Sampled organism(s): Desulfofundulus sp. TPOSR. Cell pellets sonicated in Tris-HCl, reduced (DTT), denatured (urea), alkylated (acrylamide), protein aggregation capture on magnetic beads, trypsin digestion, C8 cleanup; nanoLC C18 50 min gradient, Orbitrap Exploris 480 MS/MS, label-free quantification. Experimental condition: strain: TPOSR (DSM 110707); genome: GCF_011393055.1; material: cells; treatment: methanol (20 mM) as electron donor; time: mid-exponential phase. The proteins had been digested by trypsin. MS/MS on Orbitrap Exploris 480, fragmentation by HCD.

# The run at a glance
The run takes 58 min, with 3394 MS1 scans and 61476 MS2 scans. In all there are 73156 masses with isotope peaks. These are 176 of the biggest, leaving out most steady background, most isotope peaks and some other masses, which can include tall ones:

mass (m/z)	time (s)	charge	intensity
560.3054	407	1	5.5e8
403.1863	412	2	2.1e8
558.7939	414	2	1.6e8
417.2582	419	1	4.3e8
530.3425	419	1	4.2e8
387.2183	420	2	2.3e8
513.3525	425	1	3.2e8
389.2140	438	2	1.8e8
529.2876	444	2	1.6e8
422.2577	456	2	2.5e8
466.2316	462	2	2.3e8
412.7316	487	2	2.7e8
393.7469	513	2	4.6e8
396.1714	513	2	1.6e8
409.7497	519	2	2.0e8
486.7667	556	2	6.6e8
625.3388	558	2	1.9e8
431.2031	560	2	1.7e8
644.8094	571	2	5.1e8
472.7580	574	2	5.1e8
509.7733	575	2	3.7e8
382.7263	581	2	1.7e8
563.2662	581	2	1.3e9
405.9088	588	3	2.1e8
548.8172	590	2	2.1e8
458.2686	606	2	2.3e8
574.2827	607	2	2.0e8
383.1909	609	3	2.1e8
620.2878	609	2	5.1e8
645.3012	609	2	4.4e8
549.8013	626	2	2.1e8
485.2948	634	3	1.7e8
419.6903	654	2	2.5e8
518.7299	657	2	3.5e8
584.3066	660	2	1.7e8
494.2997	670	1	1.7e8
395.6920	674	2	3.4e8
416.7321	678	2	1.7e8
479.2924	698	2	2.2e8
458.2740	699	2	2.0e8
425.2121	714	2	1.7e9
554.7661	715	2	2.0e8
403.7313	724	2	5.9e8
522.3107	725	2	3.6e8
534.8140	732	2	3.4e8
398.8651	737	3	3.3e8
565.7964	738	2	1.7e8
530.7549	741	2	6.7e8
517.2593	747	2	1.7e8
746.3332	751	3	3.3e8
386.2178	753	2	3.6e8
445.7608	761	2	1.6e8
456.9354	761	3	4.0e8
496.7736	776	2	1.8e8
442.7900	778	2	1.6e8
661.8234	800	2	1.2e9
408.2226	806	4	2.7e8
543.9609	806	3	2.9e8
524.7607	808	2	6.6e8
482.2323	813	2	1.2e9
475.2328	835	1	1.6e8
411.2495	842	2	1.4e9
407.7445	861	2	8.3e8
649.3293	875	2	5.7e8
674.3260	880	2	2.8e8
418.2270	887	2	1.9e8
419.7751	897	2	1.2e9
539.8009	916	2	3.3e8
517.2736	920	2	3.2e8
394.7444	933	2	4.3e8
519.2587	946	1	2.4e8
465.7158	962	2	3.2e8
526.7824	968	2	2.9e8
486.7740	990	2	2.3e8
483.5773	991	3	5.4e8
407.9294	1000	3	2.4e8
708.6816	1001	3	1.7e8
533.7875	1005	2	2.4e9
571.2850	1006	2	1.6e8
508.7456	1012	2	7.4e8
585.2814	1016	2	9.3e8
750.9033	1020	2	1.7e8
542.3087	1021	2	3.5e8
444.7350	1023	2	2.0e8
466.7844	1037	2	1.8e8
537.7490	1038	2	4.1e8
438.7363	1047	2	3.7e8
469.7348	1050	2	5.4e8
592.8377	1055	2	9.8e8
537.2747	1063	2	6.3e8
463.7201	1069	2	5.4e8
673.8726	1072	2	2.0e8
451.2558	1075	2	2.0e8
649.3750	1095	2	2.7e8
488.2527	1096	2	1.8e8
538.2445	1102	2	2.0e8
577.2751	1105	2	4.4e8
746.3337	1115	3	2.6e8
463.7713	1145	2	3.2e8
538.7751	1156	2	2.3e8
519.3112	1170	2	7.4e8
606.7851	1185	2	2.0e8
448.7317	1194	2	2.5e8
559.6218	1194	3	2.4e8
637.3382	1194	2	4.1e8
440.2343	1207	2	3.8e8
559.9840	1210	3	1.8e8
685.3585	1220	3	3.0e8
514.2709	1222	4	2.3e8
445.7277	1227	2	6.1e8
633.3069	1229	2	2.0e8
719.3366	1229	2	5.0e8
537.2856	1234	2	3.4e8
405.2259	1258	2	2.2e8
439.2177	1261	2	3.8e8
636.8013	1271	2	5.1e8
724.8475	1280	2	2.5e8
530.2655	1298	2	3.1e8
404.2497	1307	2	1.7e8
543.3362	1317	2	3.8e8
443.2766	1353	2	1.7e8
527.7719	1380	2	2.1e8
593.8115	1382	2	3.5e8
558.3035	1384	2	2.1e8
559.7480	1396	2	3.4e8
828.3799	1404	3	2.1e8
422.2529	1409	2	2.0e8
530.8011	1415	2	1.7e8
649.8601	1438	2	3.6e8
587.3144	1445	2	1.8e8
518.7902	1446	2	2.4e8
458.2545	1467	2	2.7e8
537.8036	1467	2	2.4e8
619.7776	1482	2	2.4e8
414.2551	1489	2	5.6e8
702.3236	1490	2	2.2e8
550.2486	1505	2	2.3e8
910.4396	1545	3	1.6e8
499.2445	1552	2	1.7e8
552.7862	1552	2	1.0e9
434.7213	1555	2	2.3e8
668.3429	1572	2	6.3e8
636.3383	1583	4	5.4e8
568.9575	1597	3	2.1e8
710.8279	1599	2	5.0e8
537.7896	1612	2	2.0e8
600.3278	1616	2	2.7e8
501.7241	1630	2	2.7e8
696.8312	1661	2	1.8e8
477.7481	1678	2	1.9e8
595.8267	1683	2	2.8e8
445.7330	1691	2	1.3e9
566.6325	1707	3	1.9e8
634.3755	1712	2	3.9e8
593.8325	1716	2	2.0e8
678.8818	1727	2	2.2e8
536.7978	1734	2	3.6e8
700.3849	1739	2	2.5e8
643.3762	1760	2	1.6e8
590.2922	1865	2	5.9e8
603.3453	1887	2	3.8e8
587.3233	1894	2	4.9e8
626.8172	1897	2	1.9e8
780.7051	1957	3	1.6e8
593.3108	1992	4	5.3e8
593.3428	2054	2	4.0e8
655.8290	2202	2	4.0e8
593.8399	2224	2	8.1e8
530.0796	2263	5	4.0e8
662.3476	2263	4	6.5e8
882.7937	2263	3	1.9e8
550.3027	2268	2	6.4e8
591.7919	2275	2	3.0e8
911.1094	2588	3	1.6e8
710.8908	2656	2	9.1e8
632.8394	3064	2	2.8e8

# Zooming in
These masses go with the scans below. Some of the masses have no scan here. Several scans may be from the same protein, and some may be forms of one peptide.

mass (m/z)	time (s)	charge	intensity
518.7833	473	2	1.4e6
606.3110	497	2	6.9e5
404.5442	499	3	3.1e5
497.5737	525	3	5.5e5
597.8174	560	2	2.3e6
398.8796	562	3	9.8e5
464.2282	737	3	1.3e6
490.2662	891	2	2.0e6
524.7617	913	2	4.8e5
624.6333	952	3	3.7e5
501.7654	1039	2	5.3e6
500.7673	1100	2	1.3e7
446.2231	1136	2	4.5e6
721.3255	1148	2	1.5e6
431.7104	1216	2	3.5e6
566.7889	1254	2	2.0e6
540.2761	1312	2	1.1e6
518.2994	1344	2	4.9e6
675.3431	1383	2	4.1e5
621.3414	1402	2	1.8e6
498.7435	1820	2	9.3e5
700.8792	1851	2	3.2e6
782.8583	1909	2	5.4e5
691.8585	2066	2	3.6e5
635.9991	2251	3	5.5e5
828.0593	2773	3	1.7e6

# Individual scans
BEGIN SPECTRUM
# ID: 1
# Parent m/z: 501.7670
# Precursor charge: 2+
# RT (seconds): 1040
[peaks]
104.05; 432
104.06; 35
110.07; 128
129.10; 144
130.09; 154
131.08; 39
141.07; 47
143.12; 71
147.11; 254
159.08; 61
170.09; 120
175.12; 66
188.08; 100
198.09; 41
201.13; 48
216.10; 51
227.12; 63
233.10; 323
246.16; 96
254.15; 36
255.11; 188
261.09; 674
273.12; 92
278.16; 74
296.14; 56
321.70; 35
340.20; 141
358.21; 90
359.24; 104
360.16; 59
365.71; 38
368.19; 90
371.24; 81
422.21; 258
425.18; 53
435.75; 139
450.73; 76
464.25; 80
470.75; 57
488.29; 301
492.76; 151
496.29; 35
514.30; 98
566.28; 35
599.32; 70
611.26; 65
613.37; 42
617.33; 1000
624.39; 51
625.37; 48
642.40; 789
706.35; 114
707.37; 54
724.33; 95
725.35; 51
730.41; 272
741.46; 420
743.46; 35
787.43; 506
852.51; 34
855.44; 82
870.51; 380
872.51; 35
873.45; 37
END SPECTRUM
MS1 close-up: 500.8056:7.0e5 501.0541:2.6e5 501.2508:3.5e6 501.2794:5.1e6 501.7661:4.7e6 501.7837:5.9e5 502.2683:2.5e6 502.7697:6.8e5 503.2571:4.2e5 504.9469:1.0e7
Peptide call: GGTGIEEIAR
Chance of being right: 0.99
Source protein: Succinyl-CoA synthetase subunit beta (GFC01_12890, A0A6N7ISM7, Desulfofundulus thermobenzoicus)
Assigned peaks: 175.12 (y1), 198.09 (b3-H2O), 216.10 (b3), 246.16 (y2), 255.11 (b4-H2O), 273.12 (b4), 359.24 (y3), 365.71 (y6++), 368.19 (b5-H2O), 435.75 (y8-H2O++), 464.25 (y9-H2O++), 488.29 (y4), 492.76 (parent-H2O++), 599.32 (y5-H2O), 617.33 (y5), 730.41 (y6), 787.43 (y7)

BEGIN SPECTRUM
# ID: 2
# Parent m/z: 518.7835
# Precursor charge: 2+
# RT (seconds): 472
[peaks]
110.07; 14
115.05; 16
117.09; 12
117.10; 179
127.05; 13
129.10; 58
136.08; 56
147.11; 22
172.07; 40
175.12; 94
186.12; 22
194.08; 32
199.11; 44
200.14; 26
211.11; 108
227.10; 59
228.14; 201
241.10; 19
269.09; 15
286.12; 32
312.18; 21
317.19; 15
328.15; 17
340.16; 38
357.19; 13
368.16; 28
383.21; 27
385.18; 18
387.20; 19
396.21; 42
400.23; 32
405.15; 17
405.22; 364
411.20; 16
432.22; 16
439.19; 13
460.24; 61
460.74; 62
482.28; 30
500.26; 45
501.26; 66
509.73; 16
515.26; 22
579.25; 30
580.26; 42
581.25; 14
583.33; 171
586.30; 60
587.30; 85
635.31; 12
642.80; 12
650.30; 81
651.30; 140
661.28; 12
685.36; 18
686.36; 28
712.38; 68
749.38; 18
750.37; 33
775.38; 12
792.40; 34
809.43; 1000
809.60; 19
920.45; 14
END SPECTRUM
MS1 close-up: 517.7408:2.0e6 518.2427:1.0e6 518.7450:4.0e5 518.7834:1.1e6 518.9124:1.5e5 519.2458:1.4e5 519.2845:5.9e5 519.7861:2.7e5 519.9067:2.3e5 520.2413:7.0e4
Peptide call: VQPETVAHR
Chance of being right: 0.99
Source protein: Putative regulatory protein SAMN02745219_00477 (SAMN02745219_00477, A0A1M6BQF0, Desulfofundulus thermosubterraneus)
Assigned peaks: 110.07 (imm H), 175.12 (y1), 199.11 (int(PE-CO)), 200.14 (a2), 211.11 (b2-NH3), 227.10 (int(PE)), 228.14 (b2), 312.18 (y2), 328.15 (int(PET)), 383.21 (y3), 396.21 (y7-H2O++), 405.22 (y7++), 460.24 (y8-H2O++), 460.74 (y8-NH3++), 482.28 (y4), 583.33 (y5), 712.38 (y6), 792.40 (y7-NH3), 809.43 (y7), 920.45 (y8-NH3)

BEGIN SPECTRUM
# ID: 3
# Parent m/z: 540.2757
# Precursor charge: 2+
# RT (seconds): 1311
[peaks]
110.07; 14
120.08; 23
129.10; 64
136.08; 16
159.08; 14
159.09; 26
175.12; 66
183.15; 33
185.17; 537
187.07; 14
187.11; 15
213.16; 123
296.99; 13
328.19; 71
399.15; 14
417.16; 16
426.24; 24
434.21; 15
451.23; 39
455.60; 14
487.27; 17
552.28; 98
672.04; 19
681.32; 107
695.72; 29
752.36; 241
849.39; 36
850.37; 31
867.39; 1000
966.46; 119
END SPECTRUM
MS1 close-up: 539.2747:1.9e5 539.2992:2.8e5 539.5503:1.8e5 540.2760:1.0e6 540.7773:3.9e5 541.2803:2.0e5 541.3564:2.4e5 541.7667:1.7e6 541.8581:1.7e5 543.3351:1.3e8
Peptide call: LVDAETFER
Chance of being right: 0.99
Source protein: Antitoxin (SAMN02745219_03488, A0A1M6MNP8, Desulfofundulus thermosubterraneus)
Assigned peaks: 120.08 (imm F), 159.08 (int(DA-CO)), 175.12 (y1), 185.17 (a2), 187.07 (int(DA)), 213.16 (b2), 328.19 (b3), 417.16 (int(DAET)), 451.23 (y3), 552.28 (y4), 681.32 (y5), 752.36 (y6), 867.39 (y7), 966.46 (y8)

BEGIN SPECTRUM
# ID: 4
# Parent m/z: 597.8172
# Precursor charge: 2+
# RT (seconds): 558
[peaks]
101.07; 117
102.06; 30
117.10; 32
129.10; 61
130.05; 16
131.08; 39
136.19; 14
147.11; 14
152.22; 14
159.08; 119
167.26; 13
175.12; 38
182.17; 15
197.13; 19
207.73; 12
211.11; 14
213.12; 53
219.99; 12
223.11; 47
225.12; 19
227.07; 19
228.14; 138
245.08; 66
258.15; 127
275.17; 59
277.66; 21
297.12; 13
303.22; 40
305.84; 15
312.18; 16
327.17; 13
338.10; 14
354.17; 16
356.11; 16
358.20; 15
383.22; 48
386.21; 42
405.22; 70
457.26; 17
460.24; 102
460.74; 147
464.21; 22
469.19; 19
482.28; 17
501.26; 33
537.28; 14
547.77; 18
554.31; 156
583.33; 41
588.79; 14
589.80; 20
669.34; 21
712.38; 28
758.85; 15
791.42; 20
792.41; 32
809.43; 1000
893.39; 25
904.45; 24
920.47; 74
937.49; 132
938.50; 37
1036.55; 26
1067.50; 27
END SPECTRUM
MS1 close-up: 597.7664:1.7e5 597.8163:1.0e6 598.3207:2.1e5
Against scan 2, this peptide measures about 158.07 Da heavier. Recurring here: scan 2's y1, y2, y3, y4, y5, y6, y7 and y7++. Shifted by that mass: scan 2's b2 to 386.21 (b4 here).
Peptide call: SAVQPETVAHR
Chance of being right: 0.99
Source protein: Putative regulatory protein SAMN02745219_00477 (SAMN02745219_00477, A0A1M6BQF0, Desulfofundulus thermosubterraneus)
Assigned peaks: 101.07 (imm Q), 102.06 (imm E), 131.08 (a2), 159.08 (b2), 175.12 (y1), 228.14 (int(VQ)), 258.15 (b3), 312.18 (y2), 383.22 (y3), 386.21 (b4), 405.22 (y7++), 460.24 (y8-H2O++), 460.74 (y8-NH3++), 482.28 (y4), 554.31 (y10++), 583.33 (y5), 712.38 (y6), 791.42 (y7-H2O), 792.41 (y7-NH3), 809.43 (y7), 920.47 (y8-NH3), 937.49 (y8), 1036.55 (y9)

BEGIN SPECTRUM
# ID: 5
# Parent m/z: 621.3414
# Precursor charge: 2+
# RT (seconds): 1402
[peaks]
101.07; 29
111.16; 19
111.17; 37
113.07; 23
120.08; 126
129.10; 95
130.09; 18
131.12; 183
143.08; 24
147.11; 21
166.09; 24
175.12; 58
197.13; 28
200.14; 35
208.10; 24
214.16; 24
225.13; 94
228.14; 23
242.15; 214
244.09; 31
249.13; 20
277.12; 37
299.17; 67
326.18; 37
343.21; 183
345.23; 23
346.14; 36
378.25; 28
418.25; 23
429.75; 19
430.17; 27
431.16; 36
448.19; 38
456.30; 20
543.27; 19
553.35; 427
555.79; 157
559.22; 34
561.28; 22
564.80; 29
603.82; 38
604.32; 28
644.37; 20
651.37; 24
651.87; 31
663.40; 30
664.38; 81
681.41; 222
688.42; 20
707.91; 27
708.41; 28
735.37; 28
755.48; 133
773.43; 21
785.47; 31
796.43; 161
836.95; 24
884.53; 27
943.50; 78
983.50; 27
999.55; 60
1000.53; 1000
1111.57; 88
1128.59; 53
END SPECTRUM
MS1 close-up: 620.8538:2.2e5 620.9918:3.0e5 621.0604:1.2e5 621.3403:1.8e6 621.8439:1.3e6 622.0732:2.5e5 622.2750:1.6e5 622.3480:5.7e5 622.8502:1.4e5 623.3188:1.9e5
Peptide call: IQGFDQPLPAR
Chance of being right: 0.99
Source protein: Do/DeqQ family serine protease (SAMN02745219_03434, A0A1M6MHR5, Desulfofundulus thermosubterraneus)
Assigned peaks: 101.07 (imm Q), 120.08 (imm F), 175.12 (y1), 214.16 (a2), 225.13 (b2-NH3), 242.15 (b2), 244.09 (int(DQ)), 299.17 (b3), 326.18 (y3-NH3), 343.21 (y3), 448.19 (int(QGFD)), 456.30 (y4), 553.35 (y5), 555.79 (y10-H2O++), 564.80 (y10++), 664.38 (y6-NH3), 681.41 (y6), 796.43 (y7), 943.50 (y8), 983.50 (y9-NH3), 1000.53 (y9), 1111.57 (y10-NH3), 1128.59 (y10)

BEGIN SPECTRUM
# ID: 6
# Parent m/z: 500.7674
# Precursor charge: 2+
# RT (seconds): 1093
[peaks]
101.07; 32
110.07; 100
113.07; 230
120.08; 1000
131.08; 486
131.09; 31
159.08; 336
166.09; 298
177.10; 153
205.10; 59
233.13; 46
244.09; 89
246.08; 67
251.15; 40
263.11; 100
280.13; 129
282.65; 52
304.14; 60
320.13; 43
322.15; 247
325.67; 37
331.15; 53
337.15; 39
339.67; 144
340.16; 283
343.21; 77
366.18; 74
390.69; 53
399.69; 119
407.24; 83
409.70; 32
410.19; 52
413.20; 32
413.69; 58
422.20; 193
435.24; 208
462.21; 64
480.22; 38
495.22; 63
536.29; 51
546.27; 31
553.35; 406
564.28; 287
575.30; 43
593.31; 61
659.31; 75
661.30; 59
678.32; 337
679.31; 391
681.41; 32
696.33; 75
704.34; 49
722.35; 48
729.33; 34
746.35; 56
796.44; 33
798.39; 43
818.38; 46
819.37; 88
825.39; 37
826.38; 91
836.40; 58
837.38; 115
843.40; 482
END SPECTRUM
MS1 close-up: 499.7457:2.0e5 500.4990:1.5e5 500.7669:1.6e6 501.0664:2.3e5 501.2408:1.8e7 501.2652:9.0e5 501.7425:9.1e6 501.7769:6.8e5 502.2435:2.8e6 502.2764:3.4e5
Peptide call: GFDQPLPAR
Chance of being right: 0.40
Source protein: Do/DeqQ family serine protease (SAMN02745219_03434, A0A1M6MHR5, Desulfofundulus thermosubterraneus), if the peptide is right
Assigned peaks: 101.07 (imm Q), 120.08 (imm F), 177.10 (a2), 205.10 (b2), 320.13 (b3), 343.21 (y3), 553.35 (y5), 681.41 (y6), 796.44 (y7)

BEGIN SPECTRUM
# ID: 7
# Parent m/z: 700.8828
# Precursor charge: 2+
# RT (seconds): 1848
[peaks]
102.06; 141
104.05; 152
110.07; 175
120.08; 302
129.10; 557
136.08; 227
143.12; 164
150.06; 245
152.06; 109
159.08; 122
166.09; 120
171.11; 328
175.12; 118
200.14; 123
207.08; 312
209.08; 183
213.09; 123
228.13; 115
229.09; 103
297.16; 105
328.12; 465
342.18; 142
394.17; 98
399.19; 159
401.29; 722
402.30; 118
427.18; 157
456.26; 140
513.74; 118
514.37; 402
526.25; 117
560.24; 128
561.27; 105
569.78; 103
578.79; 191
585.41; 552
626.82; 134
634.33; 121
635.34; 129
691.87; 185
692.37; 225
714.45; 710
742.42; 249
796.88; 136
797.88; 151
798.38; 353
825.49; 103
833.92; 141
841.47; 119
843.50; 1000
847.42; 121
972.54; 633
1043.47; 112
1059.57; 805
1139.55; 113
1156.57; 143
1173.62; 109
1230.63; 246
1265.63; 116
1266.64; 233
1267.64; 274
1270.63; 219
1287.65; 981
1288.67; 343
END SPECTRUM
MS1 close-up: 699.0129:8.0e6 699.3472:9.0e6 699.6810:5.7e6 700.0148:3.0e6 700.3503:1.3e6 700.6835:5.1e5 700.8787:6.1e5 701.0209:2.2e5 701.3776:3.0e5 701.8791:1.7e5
Peptide call: IGGNSEEEAIRIL
Chance of being right: 0.90
Source protein: Succinyl-CoA synthetase subunit beta (GFC01_12890, A0A6N7ISM7, Desulfofundulus thermobenzoicus)
Assigned peaks: 102.06 (imm E), 143.12 (a2), 171.11 (b2), 200.14 (a3), 228.13 (b3), 229.09 (int(GGN)), 342.18 (b4), 401.29 (y3), 514.37 (y4), 569.78 (b11-H2O++), 578.79 (b11++), 585.41 (y5), 626.82 (b12-NH3++), 691.87 (parent-H2O++), 692.37 (parent-NH3++), 714.45 (y6), 825.49 (y7-H2O), 843.50 (y7), 972.54 (y8), 1059.57 (y9), 1139.55 (b11-NH3), 1156.57 (b11), 1173.62 (y10), 1230.63 (y11), 1270.63 (y12-NH3), 1287.65 (y12)

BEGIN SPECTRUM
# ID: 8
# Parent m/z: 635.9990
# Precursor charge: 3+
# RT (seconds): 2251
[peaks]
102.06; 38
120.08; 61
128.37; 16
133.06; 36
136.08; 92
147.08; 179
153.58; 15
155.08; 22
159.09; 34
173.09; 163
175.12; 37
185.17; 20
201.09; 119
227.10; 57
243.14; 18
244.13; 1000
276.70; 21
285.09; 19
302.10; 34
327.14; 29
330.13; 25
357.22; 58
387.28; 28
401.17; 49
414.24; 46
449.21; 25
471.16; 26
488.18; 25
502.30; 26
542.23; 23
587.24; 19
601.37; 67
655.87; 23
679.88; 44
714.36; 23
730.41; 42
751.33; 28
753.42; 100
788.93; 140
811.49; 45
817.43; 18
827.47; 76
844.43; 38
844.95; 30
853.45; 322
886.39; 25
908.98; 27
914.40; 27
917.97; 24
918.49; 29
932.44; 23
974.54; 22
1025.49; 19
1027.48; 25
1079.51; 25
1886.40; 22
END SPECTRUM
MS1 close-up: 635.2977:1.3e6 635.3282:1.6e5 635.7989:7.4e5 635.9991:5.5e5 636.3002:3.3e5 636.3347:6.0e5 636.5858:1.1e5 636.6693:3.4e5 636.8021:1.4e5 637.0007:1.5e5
Peptide call: AEEAFIRDFPEVDVLR
Chance of being right: 0.99
Source protein: Uroporphyrinogen decarboxylase (GFC01_10595, A0A6N7IS02, Desulfofundulus thermobenzoicus)
Assigned peaks: 102.06 (imm E), 120.08 (imm F), 173.09 (a2), 175.12 (y1), 201.09 (b2), 227.10 (int(PE)), 330.13 (b3), 387.28 (y3), 401.17 (b4), 414.24 (y7++), 502.30 (y4), 601.37 (y5), 679.88 (y11++), 730.41 (y6), 753.42 (y12++), 788.93 (y13++), 817.43 (b7), 827.47 (y7), 844.43 (y14-H2O++), 844.95 (y14-NH3++), 853.45 (y14++), 908.98 (y15-H2O++), 917.97 (y15++), 932.44 (b8), 974.54 (y8), 1079.51 (b9)

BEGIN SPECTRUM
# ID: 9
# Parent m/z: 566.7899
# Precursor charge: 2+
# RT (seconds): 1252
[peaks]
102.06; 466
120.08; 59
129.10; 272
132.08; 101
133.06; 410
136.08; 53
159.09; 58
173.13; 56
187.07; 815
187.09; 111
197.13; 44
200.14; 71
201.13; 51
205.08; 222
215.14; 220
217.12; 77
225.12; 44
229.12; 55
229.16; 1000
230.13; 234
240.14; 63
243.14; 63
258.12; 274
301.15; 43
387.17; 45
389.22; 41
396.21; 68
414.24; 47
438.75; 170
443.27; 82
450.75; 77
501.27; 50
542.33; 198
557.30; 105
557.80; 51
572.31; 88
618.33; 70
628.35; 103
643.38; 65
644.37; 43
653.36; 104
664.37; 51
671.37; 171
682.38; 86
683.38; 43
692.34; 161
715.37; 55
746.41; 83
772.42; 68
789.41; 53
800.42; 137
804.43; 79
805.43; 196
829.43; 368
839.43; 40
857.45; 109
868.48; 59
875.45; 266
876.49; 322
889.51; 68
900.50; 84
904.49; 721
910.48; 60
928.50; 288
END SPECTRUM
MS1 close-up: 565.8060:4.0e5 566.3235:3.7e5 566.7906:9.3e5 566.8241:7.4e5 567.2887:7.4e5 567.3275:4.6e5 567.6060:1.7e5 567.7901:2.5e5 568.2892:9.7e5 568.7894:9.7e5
Peptide call: AWEKLSGGVEG
Chance of being right: 0.99
Source protein: O-acetyl-ADP-ribose deacetylase (GFC01_14830, A0A6N7IUC8, Desulfofundulus thermobenzoicus)
Assigned peaks: 102.06 (imm E), 159.09 (imm W), 187.07 (y2-H2O), 205.08 (y2), 230.13 (a2), 258.12 (b2), 301.15 (int(SGGV)), 387.17 (b3), 628.35 (b5), 746.41 (y8), 772.42 (b7), 829.43 (b8), 857.45 (y9-H2O), 875.45 (y9), 900.50 (a9), 910.48 (b9-H2O), 928.50 (b9)

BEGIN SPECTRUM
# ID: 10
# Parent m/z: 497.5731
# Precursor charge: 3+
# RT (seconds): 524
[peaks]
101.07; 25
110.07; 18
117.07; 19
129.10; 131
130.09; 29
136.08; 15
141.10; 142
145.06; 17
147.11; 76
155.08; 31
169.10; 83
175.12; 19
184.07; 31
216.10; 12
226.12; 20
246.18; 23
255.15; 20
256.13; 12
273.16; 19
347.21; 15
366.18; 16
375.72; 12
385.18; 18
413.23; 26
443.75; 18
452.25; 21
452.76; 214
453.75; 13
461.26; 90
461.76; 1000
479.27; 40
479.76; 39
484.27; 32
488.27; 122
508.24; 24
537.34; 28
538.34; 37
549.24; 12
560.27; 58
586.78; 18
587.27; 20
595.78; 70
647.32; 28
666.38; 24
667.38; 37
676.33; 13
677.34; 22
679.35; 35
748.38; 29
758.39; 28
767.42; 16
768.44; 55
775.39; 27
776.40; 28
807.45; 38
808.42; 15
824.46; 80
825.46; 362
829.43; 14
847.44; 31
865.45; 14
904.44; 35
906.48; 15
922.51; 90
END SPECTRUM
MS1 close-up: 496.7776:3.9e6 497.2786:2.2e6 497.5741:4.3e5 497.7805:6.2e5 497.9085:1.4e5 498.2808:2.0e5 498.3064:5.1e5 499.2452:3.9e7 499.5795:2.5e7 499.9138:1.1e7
Peptide call: GSGVASQEQYHTAR
Chance of being right: 0.90
Source protein: Succinyl-CoA synthetase subunit beta (GFC01_12890, A0A6N7ISM7, Desulfofundulus thermobenzoicus)
Assigned peaks: 101.07 (imm Q), 110.07 (imm H), 117.07 (a2), 136.08 (imm Y), 145.06 (b2), 175.12 (y1), 184.07 (b3-H2O), 347.21 (y3), 484.27 (y4), 508.24 (y8-NH3++), 560.27 (y9++), 586.78 (y10-H2O++), 587.27 (b7), 595.78 (y10++), 647.32 (y5), 775.39 (y6), 904.44 (y7)

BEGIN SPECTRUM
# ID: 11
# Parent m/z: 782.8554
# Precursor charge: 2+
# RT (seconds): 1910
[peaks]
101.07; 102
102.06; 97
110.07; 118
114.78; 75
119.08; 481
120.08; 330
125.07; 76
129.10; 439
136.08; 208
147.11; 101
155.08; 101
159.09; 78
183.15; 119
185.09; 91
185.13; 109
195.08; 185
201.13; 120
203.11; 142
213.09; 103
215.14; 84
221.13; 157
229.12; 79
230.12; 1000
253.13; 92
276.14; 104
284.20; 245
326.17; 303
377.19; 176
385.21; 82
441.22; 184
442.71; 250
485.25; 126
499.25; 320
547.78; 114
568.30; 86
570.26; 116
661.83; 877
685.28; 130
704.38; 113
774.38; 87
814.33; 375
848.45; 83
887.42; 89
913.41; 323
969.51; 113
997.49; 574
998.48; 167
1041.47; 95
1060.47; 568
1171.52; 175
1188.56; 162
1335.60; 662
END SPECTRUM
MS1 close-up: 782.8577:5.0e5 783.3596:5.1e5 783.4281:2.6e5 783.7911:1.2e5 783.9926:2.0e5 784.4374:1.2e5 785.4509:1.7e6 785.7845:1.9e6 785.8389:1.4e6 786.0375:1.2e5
Peptide call: TQFQFVEDEYMK
Chance of being right: 0.99
Source protein: Uroporphyrinogen decarboxylase (GFC01_10595, A0A6N7IS02, Desulfofundulus thermobenzoicus)
Assigned peaks: 101.07 (imm Q), 102.06 (imm E), 120.08 (imm F), 129.10 (y1-H2O), 136.08 (imm Y), 147.11 (y1), 213.09 (b2-NH3), 230.12 (b2), 377.19 (b3), 441.22 (y3), 570.26 (y4), 685.28 (y5), 814.33 (y6), 913.41 (y7), 1060.47 (y8), 1171.52 (y9-NH3), 1335.60 (y10)

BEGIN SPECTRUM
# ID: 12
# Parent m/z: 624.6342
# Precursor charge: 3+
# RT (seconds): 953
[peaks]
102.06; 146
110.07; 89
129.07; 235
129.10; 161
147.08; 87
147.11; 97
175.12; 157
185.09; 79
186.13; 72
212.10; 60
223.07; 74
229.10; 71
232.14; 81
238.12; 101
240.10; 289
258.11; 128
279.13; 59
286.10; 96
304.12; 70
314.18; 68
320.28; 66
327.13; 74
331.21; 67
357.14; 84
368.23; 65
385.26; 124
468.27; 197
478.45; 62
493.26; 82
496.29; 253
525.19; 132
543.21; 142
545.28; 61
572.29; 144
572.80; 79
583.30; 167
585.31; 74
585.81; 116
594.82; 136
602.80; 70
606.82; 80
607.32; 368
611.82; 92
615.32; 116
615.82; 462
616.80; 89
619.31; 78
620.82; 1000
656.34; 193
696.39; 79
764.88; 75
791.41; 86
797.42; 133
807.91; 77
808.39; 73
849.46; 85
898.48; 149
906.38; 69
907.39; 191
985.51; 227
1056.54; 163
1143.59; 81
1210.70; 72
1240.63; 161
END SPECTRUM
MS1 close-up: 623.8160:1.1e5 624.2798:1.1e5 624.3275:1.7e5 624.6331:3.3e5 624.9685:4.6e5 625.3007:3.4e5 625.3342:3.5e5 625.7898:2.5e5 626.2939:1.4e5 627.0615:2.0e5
Peptide call: EQSDTAPSASTTLDHVGR
Chance of being right: 0.99
Source protein: 2-aminobenzoate-CoA ligase (SAMN02745219_01134, A0A1M6E7H3, Desulfofundulus thermosubterraneus)
Assigned peaks: 102.06 (a1), 110.07 (imm H), 175.12 (y1), 185.09 (int(PS)), 232.14 (y2), 240.10 (b2-H2O), 258.11 (b2), 286.10 (int(SDT-H2O)), 304.12 (int(SDT)), 314.18 (y3-NH3), 327.13 (b3-H2O), 331.21 (y3), 468.27 (y4), 493.26 (y9++), 543.21 (b5-H2O), 572.29 (y11++), 583.30 (y5), 611.82 (y12-H2O++), 620.82 (y12++), 656.34 (y13++), 696.39 (y6), 797.42 (y7), 807.91 (y16++), 898.48 (y8), 985.51 (y9), 1056.54 (y10), 1143.59 (y11), 1240.63 (y12)

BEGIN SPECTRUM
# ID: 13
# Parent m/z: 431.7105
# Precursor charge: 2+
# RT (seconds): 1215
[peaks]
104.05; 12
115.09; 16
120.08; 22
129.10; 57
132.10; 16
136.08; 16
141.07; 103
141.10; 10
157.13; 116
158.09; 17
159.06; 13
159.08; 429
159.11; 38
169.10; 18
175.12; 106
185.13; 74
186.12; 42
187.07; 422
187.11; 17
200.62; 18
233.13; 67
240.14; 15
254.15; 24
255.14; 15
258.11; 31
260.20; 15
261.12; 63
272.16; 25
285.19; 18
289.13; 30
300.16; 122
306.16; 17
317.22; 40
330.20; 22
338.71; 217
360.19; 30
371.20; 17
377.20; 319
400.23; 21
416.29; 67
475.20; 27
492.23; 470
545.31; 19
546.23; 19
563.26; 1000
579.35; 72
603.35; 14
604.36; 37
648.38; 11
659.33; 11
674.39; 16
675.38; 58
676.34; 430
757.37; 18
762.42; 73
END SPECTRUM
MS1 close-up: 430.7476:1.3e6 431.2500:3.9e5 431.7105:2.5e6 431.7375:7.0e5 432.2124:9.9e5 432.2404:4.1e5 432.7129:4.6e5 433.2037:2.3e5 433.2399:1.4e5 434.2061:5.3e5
Peptide call: DALADAMR
Chance of being right: 0.99
Source protein: Uroporphyrinogen decarboxylase (GFC01_10595, A0A6N7IS02, Desulfofundulus thermobenzoicus)
Assigned peaks: 104.05 (imm M), 157.13 (int(AL-CO)), 158.09 (y1-NH3), 159.08 (a2), 175.12 (y1), 185.13 (int(AL)), 187.07 (b2), 258.11 (int(ADA)), 272.16 (a3), 289.13 (y2-NH3), 300.16 (b3), 306.16 (y2), 371.20 (b4), 377.20 (y3), 475.20 (y4-NH3), 492.23 (y4), 546.23 (y5-NH3), 563.26 (y5), 659.33 (y6-NH3), 676.34 (y6)

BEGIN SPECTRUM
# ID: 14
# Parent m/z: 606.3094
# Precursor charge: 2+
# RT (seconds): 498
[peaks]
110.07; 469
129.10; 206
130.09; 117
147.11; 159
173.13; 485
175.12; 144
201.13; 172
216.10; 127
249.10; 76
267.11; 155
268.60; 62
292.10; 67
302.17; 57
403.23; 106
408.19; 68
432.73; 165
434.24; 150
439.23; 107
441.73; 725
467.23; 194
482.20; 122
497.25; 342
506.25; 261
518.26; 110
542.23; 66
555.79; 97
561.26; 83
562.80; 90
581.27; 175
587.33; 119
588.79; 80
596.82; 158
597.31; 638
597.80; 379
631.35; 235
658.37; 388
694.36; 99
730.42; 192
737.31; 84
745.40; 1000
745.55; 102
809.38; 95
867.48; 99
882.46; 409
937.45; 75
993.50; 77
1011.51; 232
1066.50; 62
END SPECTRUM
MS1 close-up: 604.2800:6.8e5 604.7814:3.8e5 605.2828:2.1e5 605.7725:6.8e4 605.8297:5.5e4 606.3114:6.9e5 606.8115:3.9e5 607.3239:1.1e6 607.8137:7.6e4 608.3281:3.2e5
Peptide call: TNEHVIDGAQK
Chance of being right: 0.99
Source protein: Do/DeqQ family serine protease (SAMN02745219_03434, A0A1M6MHR5, Desulfofundulus thermosubterraneus)
Assigned peaks: 110.07 (imm H), 129.10 (y1-H2O), 130.09 (y1-NH3), 147.11 (y1), 216.10 (b2), 403.23 (y4), 434.24 (y8++), 482.20 (b4), 518.26 (y5), 555.79 (y10++), 581.27 (b5), 597.31 (parent-H2O++), 597.80 (parent-NH3++), 631.35 (y6), 694.36 (b6), 730.42 (y7), 809.38 (b7), 867.48 (y8), 937.45 (b9)

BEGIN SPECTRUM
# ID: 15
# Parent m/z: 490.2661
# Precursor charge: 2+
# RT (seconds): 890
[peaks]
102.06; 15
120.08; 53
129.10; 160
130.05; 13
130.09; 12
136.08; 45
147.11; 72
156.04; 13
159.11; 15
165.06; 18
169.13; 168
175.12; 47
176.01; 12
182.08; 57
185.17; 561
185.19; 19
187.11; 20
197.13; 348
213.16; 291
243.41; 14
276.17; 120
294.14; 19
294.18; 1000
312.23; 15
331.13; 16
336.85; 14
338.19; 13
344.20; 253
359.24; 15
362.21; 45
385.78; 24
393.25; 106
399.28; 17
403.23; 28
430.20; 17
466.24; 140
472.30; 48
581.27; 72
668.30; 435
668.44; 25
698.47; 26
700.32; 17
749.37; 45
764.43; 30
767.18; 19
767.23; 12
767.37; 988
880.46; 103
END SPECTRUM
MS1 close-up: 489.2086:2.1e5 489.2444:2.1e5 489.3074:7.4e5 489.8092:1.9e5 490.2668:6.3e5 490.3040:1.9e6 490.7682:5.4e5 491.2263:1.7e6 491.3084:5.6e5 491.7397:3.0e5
Peptide call: VIVSDQYR
Chance of being right: 0.99
Source protein: Succinyl-CoA synthetase subunit beta (GFC01_12890, A0A6N7ISM7, Desulfofundulus thermobenzoicus)
Assigned peaks: 136.08 (imm Y), 159.11 (int(VS-CO)), 175.12 (y1), 185.17 (a2), 187.11 (int(VS)), 213.16 (b2), 312.23 (b3), 331.13 (int(SDQ)), 466.24 (y3), 581.27 (y4), 668.30 (y5), 749.37 (y6-H2O), 767.37 (y6), 880.46 (y7)

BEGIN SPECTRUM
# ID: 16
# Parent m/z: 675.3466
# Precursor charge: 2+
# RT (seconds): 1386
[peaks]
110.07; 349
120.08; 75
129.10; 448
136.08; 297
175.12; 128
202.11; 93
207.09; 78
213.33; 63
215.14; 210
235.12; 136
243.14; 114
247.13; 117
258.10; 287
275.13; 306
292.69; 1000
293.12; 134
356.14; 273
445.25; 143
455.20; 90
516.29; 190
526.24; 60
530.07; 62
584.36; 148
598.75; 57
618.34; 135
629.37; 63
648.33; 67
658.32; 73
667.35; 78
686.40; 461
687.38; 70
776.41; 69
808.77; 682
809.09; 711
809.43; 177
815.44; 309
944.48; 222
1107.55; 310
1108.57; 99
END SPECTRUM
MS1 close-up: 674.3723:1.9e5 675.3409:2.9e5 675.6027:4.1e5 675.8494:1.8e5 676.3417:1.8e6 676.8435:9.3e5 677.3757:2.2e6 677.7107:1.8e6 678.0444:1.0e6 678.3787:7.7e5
Peptide call: ELYEEGLAGGGVR
Chance of being right: 0.90
Source protein: SNF2 family N-terminal domain-containing protein (SAMN02745219_00717, A0A1M6CQ88, Desulfofundulus thermosubterraneus)
Assigned peaks: 136.08 (imm Y), 175.12 (y1), 215.14 (a2), 243.14 (b2), 445.25 (y5), 516.29 (y6), 629.37 (y7), 686.40 (y8), 815.44 (y9), 944.48 (y10), 1107.55 (y11)

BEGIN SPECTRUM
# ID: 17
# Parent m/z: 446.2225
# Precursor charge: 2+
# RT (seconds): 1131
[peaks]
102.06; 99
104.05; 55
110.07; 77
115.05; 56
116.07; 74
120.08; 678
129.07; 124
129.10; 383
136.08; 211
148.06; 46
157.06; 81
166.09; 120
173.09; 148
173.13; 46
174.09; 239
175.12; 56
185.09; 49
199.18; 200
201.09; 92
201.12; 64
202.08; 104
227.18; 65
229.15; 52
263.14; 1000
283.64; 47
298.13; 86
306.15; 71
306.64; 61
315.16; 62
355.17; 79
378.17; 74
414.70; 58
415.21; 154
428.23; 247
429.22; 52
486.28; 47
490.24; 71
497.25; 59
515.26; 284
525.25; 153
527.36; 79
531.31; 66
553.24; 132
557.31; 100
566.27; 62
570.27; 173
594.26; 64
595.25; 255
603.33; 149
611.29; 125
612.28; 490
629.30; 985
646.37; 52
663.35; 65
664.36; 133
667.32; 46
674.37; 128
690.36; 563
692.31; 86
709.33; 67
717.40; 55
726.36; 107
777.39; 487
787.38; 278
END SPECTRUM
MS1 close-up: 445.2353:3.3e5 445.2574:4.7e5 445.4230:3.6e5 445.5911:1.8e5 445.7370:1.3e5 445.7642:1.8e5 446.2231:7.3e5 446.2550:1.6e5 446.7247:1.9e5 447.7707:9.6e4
Peptide call: NSGRVDPF
Chance of being right: 0.99
Source protein: Do/DeqQ family serine protease (SAMN02745219_03434, A0A1M6MHR5, Desulfofundulus thermosubterraneus)
Assigned peaks: 120.08 (imm F), 166.09 (y1), 174.09 (a2), 202.08 (b2), 263.14 (y2), 306.15 (b6-H2O++), 306.64 (b6-NH3++), 315.16 (b6++), 378.17 (y3), 415.21 (b4), 428.23 (int(GRVD)), 497.25 (b5-NH3), 611.29 (b6-H2O), 612.28 (b6-NH3), 629.30 (b6), 690.36 (y6), 709.33 (b7-NH3), 726.36 (b7), 777.39 (y7)

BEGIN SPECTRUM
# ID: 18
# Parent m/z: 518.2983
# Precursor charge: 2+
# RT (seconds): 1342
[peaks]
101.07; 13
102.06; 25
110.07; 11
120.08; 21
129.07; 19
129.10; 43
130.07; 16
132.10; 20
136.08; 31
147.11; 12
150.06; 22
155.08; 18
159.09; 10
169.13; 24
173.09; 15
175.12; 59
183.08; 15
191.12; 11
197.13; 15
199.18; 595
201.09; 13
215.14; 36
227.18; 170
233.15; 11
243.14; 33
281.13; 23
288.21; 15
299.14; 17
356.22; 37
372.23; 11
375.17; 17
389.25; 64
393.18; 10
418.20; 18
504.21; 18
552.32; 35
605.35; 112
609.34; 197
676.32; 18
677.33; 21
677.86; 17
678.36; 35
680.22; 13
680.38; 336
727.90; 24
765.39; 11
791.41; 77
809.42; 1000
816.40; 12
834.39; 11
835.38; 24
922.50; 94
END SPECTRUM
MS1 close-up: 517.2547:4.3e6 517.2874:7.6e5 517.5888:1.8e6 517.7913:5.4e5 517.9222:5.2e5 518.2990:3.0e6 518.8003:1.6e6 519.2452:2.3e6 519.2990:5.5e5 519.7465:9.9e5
Peptide call: LIEAGYTVR[Methyl]
Chance of being right: 0.45
Source protein: Uroporphyrinogen decarboxylase (GFC01_10595, A0A6N7IS02, Desulfofundulus thermobenzoicus), if the peptide is right
Assigned peaks: 101.07 (int(AG-CO)), 102.06 (imm E), 129.07 (int(AG)), 136.08 (imm Y), 173.09 (int(EA-CO)), 183.08 (int(EA-H2O)), 199.18 (a2), 201.09 (int(EA)), 215.14 (int(IE-CO)), 227.18 (b2), 243.14 (int(IE)), 288.21 (y2), 356.22 (b3), 372.23 (y3-NH3), 389.25 (y3), 393.18 (int(AGYT)), 552.32 (y4), 609.34 (y5), 680.38 (y6), 791.41 (y7-H2O), 809.42 (y7), 922.50 (y8)

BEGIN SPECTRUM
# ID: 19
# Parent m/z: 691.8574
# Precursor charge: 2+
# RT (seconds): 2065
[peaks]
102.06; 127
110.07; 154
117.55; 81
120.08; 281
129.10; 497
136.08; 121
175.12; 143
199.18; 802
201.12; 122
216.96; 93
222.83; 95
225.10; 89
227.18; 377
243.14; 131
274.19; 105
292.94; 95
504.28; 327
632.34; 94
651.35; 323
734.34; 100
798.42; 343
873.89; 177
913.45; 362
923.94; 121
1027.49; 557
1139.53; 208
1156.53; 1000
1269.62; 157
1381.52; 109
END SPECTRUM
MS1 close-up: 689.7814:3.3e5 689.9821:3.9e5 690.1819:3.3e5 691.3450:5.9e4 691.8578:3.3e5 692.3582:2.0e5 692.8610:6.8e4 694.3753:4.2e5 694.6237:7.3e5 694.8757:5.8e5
Peptide call: ILENDFFTEVR
Chance of being right: 0.99
Source protein: O-acetyl-ADP-ribose deacetylase (GFC01_14830, A0A6N7IUC8, Desulfofundulus thermobenzoicus)
Assigned peaks: 102.06 (imm E), 120.08 (imm F), 175.12 (y1), 199.18 (a2), 227.18 (b2), 243.14 (int(LE)), 274.19 (y2), 504.28 (y4), 651.35 (y5), 798.42 (y6), 913.45 (y7), 1027.49 (y8), 1156.53 (y9), 1269.62 (y10)

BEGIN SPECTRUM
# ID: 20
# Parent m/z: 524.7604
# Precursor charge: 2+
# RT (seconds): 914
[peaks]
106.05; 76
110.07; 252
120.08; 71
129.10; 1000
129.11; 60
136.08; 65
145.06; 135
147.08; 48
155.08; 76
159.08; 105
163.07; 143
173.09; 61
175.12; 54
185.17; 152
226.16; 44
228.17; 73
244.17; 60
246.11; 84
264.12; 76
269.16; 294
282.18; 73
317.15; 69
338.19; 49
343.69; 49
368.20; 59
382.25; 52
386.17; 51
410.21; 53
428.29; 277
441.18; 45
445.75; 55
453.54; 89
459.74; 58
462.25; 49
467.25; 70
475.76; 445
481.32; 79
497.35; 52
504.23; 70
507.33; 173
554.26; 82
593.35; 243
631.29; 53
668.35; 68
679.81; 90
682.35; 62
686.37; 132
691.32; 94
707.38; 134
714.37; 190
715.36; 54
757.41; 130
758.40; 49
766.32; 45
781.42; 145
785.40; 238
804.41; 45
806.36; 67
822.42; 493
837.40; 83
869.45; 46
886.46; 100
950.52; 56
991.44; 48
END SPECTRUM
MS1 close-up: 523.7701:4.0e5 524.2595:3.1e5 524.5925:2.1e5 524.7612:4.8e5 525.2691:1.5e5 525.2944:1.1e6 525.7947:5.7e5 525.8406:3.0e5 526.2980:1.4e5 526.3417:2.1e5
Peptide call: TDRMPIATGS
Chance of being right: 0.99
Source protein: Uroporphyrinogen decarboxylase (GFC01_10595, A0A6N7IS02, Desulfofundulus thermobenzoicus)
Assigned peaks: 106.05 (y1), 129.11 (imm R), 145.06 (y2-H2O), 163.07 (y2), 246.11 (y3-H2O), 264.12 (y3), 317.15 (y4-H2O), 504.23 (b4), 686.37 (a6), 714.37 (b6), 757.41 (a7), 785.40 (b7), 886.46 (b8)

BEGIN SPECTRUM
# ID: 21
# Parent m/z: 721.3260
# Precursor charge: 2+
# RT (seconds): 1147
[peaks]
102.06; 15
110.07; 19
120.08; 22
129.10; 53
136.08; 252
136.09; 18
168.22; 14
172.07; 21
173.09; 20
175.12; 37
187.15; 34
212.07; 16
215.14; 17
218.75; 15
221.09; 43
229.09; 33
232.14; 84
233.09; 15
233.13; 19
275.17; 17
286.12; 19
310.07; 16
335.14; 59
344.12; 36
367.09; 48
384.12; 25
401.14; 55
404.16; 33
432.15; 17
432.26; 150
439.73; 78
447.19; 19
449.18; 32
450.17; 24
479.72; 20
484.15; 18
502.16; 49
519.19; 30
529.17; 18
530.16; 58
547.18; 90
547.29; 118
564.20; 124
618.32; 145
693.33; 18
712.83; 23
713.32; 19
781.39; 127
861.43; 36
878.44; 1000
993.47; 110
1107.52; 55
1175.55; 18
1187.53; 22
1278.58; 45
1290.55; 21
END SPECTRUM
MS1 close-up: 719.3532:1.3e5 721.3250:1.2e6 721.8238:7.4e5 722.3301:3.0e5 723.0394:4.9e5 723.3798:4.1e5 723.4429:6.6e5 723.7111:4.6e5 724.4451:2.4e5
Peptide call: YGNNDPYADSIGR
Chance of being right: 0.99
Source protein: Glycyl radical protein (GFC01_15735, A0A6N7IUB7, Desulfofundulus thermobenzoicus)
Assigned peaks: 136.08 (imm Y), 172.07 (int(GN)), 175.12 (y1), 221.09 (b2), 229.09 (int(NN)), 232.14 (y2), 286.12 (int(GNN)), 335.14 (b3), 344.12 (int(NND)), 401.14 (int(GNND)), 432.15 (b4-NH3), 432.26 (y4), 439.73 (y8++), 447.19 (int(DPYA)), 449.18 (b4), 547.18 (b5-NH3), 547.29 (y5), 564.20 (b5), 618.32 (y6), 781.39 (y7), 878.44 (y8), 993.47 (y9), 1107.52 (y10), 1278.58 (y12)

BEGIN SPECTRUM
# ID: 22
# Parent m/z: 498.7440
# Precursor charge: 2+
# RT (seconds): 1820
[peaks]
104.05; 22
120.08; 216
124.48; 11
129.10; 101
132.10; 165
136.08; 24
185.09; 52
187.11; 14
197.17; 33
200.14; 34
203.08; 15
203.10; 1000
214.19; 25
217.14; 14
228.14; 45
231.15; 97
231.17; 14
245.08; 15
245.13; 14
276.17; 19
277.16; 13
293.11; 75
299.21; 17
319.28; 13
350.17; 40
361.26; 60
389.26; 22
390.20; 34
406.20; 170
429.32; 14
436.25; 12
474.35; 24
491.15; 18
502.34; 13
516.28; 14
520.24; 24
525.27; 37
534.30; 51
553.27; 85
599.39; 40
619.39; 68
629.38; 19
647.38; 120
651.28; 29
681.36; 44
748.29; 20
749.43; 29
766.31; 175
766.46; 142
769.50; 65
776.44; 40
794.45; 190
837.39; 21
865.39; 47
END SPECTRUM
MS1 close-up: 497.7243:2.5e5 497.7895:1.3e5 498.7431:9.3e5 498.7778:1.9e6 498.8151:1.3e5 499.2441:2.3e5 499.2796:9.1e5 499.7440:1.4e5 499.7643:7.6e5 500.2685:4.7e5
Peptide call: KFDEMDVL
Chance of being right: 0.99
Source protein: Antitoxin (SAMN02745219_03488, A0A1M6MNP8, Desulfofundulus thermosubterraneus)
Assigned peaks: 104.05 (imm M), 120.08 (imm F), 132.10 (y1), 231.17 (y2), 276.17 (b2), 520.24 (b4), 651.28 (b5), 766.31 (b6), 837.39 (a7), 865.39 (b7)

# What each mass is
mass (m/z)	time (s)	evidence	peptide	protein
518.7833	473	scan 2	VQPETVAHR	Putative regulatory protein SAMN02745219_00477 (A0A1M6BQF0)
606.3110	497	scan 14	TNEHVIDGAQK	Do/DeqQ family serine protease (A0A1M6MHR5)
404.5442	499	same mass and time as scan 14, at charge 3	TNEHVIDGAQK	Do/DeqQ family serine protease (A0A1M6MHR5)
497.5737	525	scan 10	GSGVASQEQYHTAR	Succinyl-CoA synthetase subunit beta (A0A6N7ISM7)
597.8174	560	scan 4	SAVQPETVAHR	Putative regulatory protein SAMN02745219_00477 (A0A1M6BQF0)
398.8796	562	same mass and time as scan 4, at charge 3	SAVQPETVAHR	Putative regulatory protein SAMN02745219_00477 (A0A1M6BQF0)
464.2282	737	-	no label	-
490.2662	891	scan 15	VIVSDQYR	Succinyl-CoA synthetase subunit beta (A0A6N7ISM7)
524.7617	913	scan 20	TDRMPIATGS	Uroporphyrinogen decarboxylase (A0A6N7IS02)
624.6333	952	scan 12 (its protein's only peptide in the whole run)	EQSDTAPSASTTLDHVGR	2-aminobenzoate-CoA ligase (A0A1M6E7H3) (rests on one peptide)
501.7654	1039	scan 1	GGTGIEEIAR	Succinyl-CoA synthetase subunit beta (A0A6N7ISM7)
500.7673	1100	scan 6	GFDQPLPAR (only a guess)	Do/DeqQ family serine protease (A0A1M6MHR5), if the peptide is right
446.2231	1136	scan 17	NSGRVDPF	Do/DeqQ family serine protease (A0A1M6MHR5)
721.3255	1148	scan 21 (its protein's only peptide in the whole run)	YGNNDPYADSIGR	Glycyl radical protein (A0A6N7IUB7) (rests on one peptide)
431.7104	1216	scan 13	DALADAMR	Uroporphyrinogen decarboxylase (A0A6N7IS02)
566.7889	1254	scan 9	AWEKLSGGVEG	O-acetyl-ADP-ribose deacetylase (A0A6N7IUC8)
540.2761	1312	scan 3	LVDAETFER	Antitoxin (A0A1M6MNP8)
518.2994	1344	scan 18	LIEAGYTVR[Methyl] (only a guess)	Uroporphyrinogen decarboxylase (A0A6N7IS02), if the peptide is right
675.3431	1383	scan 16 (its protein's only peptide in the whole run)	ELYEEGLAGGGVR	SNF2 family N-terminal domain-containing protein (A0A1M6CQ88) (rests on one peptide)
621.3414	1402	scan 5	IQGFDQPLPAR	Do/DeqQ family serine protease (A0A1M6MHR5)
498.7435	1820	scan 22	KFDEMDVL	Antitoxin (A0A1M6MNP8)
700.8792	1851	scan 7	IGGNSEEEAIRIL	Succinyl-CoA synthetase subunit beta (A0A6N7ISM7)
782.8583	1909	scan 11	TQFQFVEDEYMK	Uroporphyrinogen decarboxylase (A0A6N7IS02)
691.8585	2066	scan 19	ILENDFFTEVR	O-acetyl-ADP-ribose deacetylase (A0A6N7IUC8)
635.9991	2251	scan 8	AEEAFIRDFPEVDVLR	Uroporphyrinogen decarboxylase (A0A6N7IS02)
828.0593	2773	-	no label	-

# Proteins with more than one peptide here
- Scans 1, 7, 10 and 15: 4 peptides of Succinyl-CoA synthetase subunit beta (GFC01_12890, A0A6N7ISM7, Desulfofundulus thermobenzoicus). These scans cover residues 105-112, 122-131, 327-340 and 359-371 of its 412 residues.
- Scans 2 and 4: 2 peptides of Putative regulatory protein SAMN02745219_00477 (SAMN02745219_00477, A0A1M6BQF0, Desulfofundulus thermosubterraneus). These scans cover residues 66-76 of its 93 residues.
- Scans 3 and 22: 2 peptides of Antitoxin (SAMN02745219_03488, A0A1M6MNP8, Desulfofundulus thermosubterraneus). These scans cover residues 39-47 and 50-57 of its 100 residues.
- Scans 5, 14 and 17: 3 peptides of Do/DeqQ family serine protease (SAMN02745219_03434, A0A1M6MHR5, Desulfofundulus thermosubterraneus). These scans cover residues 78-85, 125-135 and 140-150 of its 383 residues. Scan 6 may belong here too.
- Scans 8, 11, 13 and 20: 4 peptides of Uroporphyrinogen decarboxylase (GFC01_10595, A0A6N7IS02, Desulfofundulus thermobenzoicus). These scans cover residues 25-34, 59-74, 102-113 and 192-199 of its 454 residues. Scan 18 may belong here too.
- Scans 9 and 19: 2 peptides of O-acetyl-ADP-ribose deacetylase (GFC01_14830, A0A6N7IUC8, Desulfofundulus thermobenzoicus). These scans cover residues 150-160 and 175-185 of its 185 residues.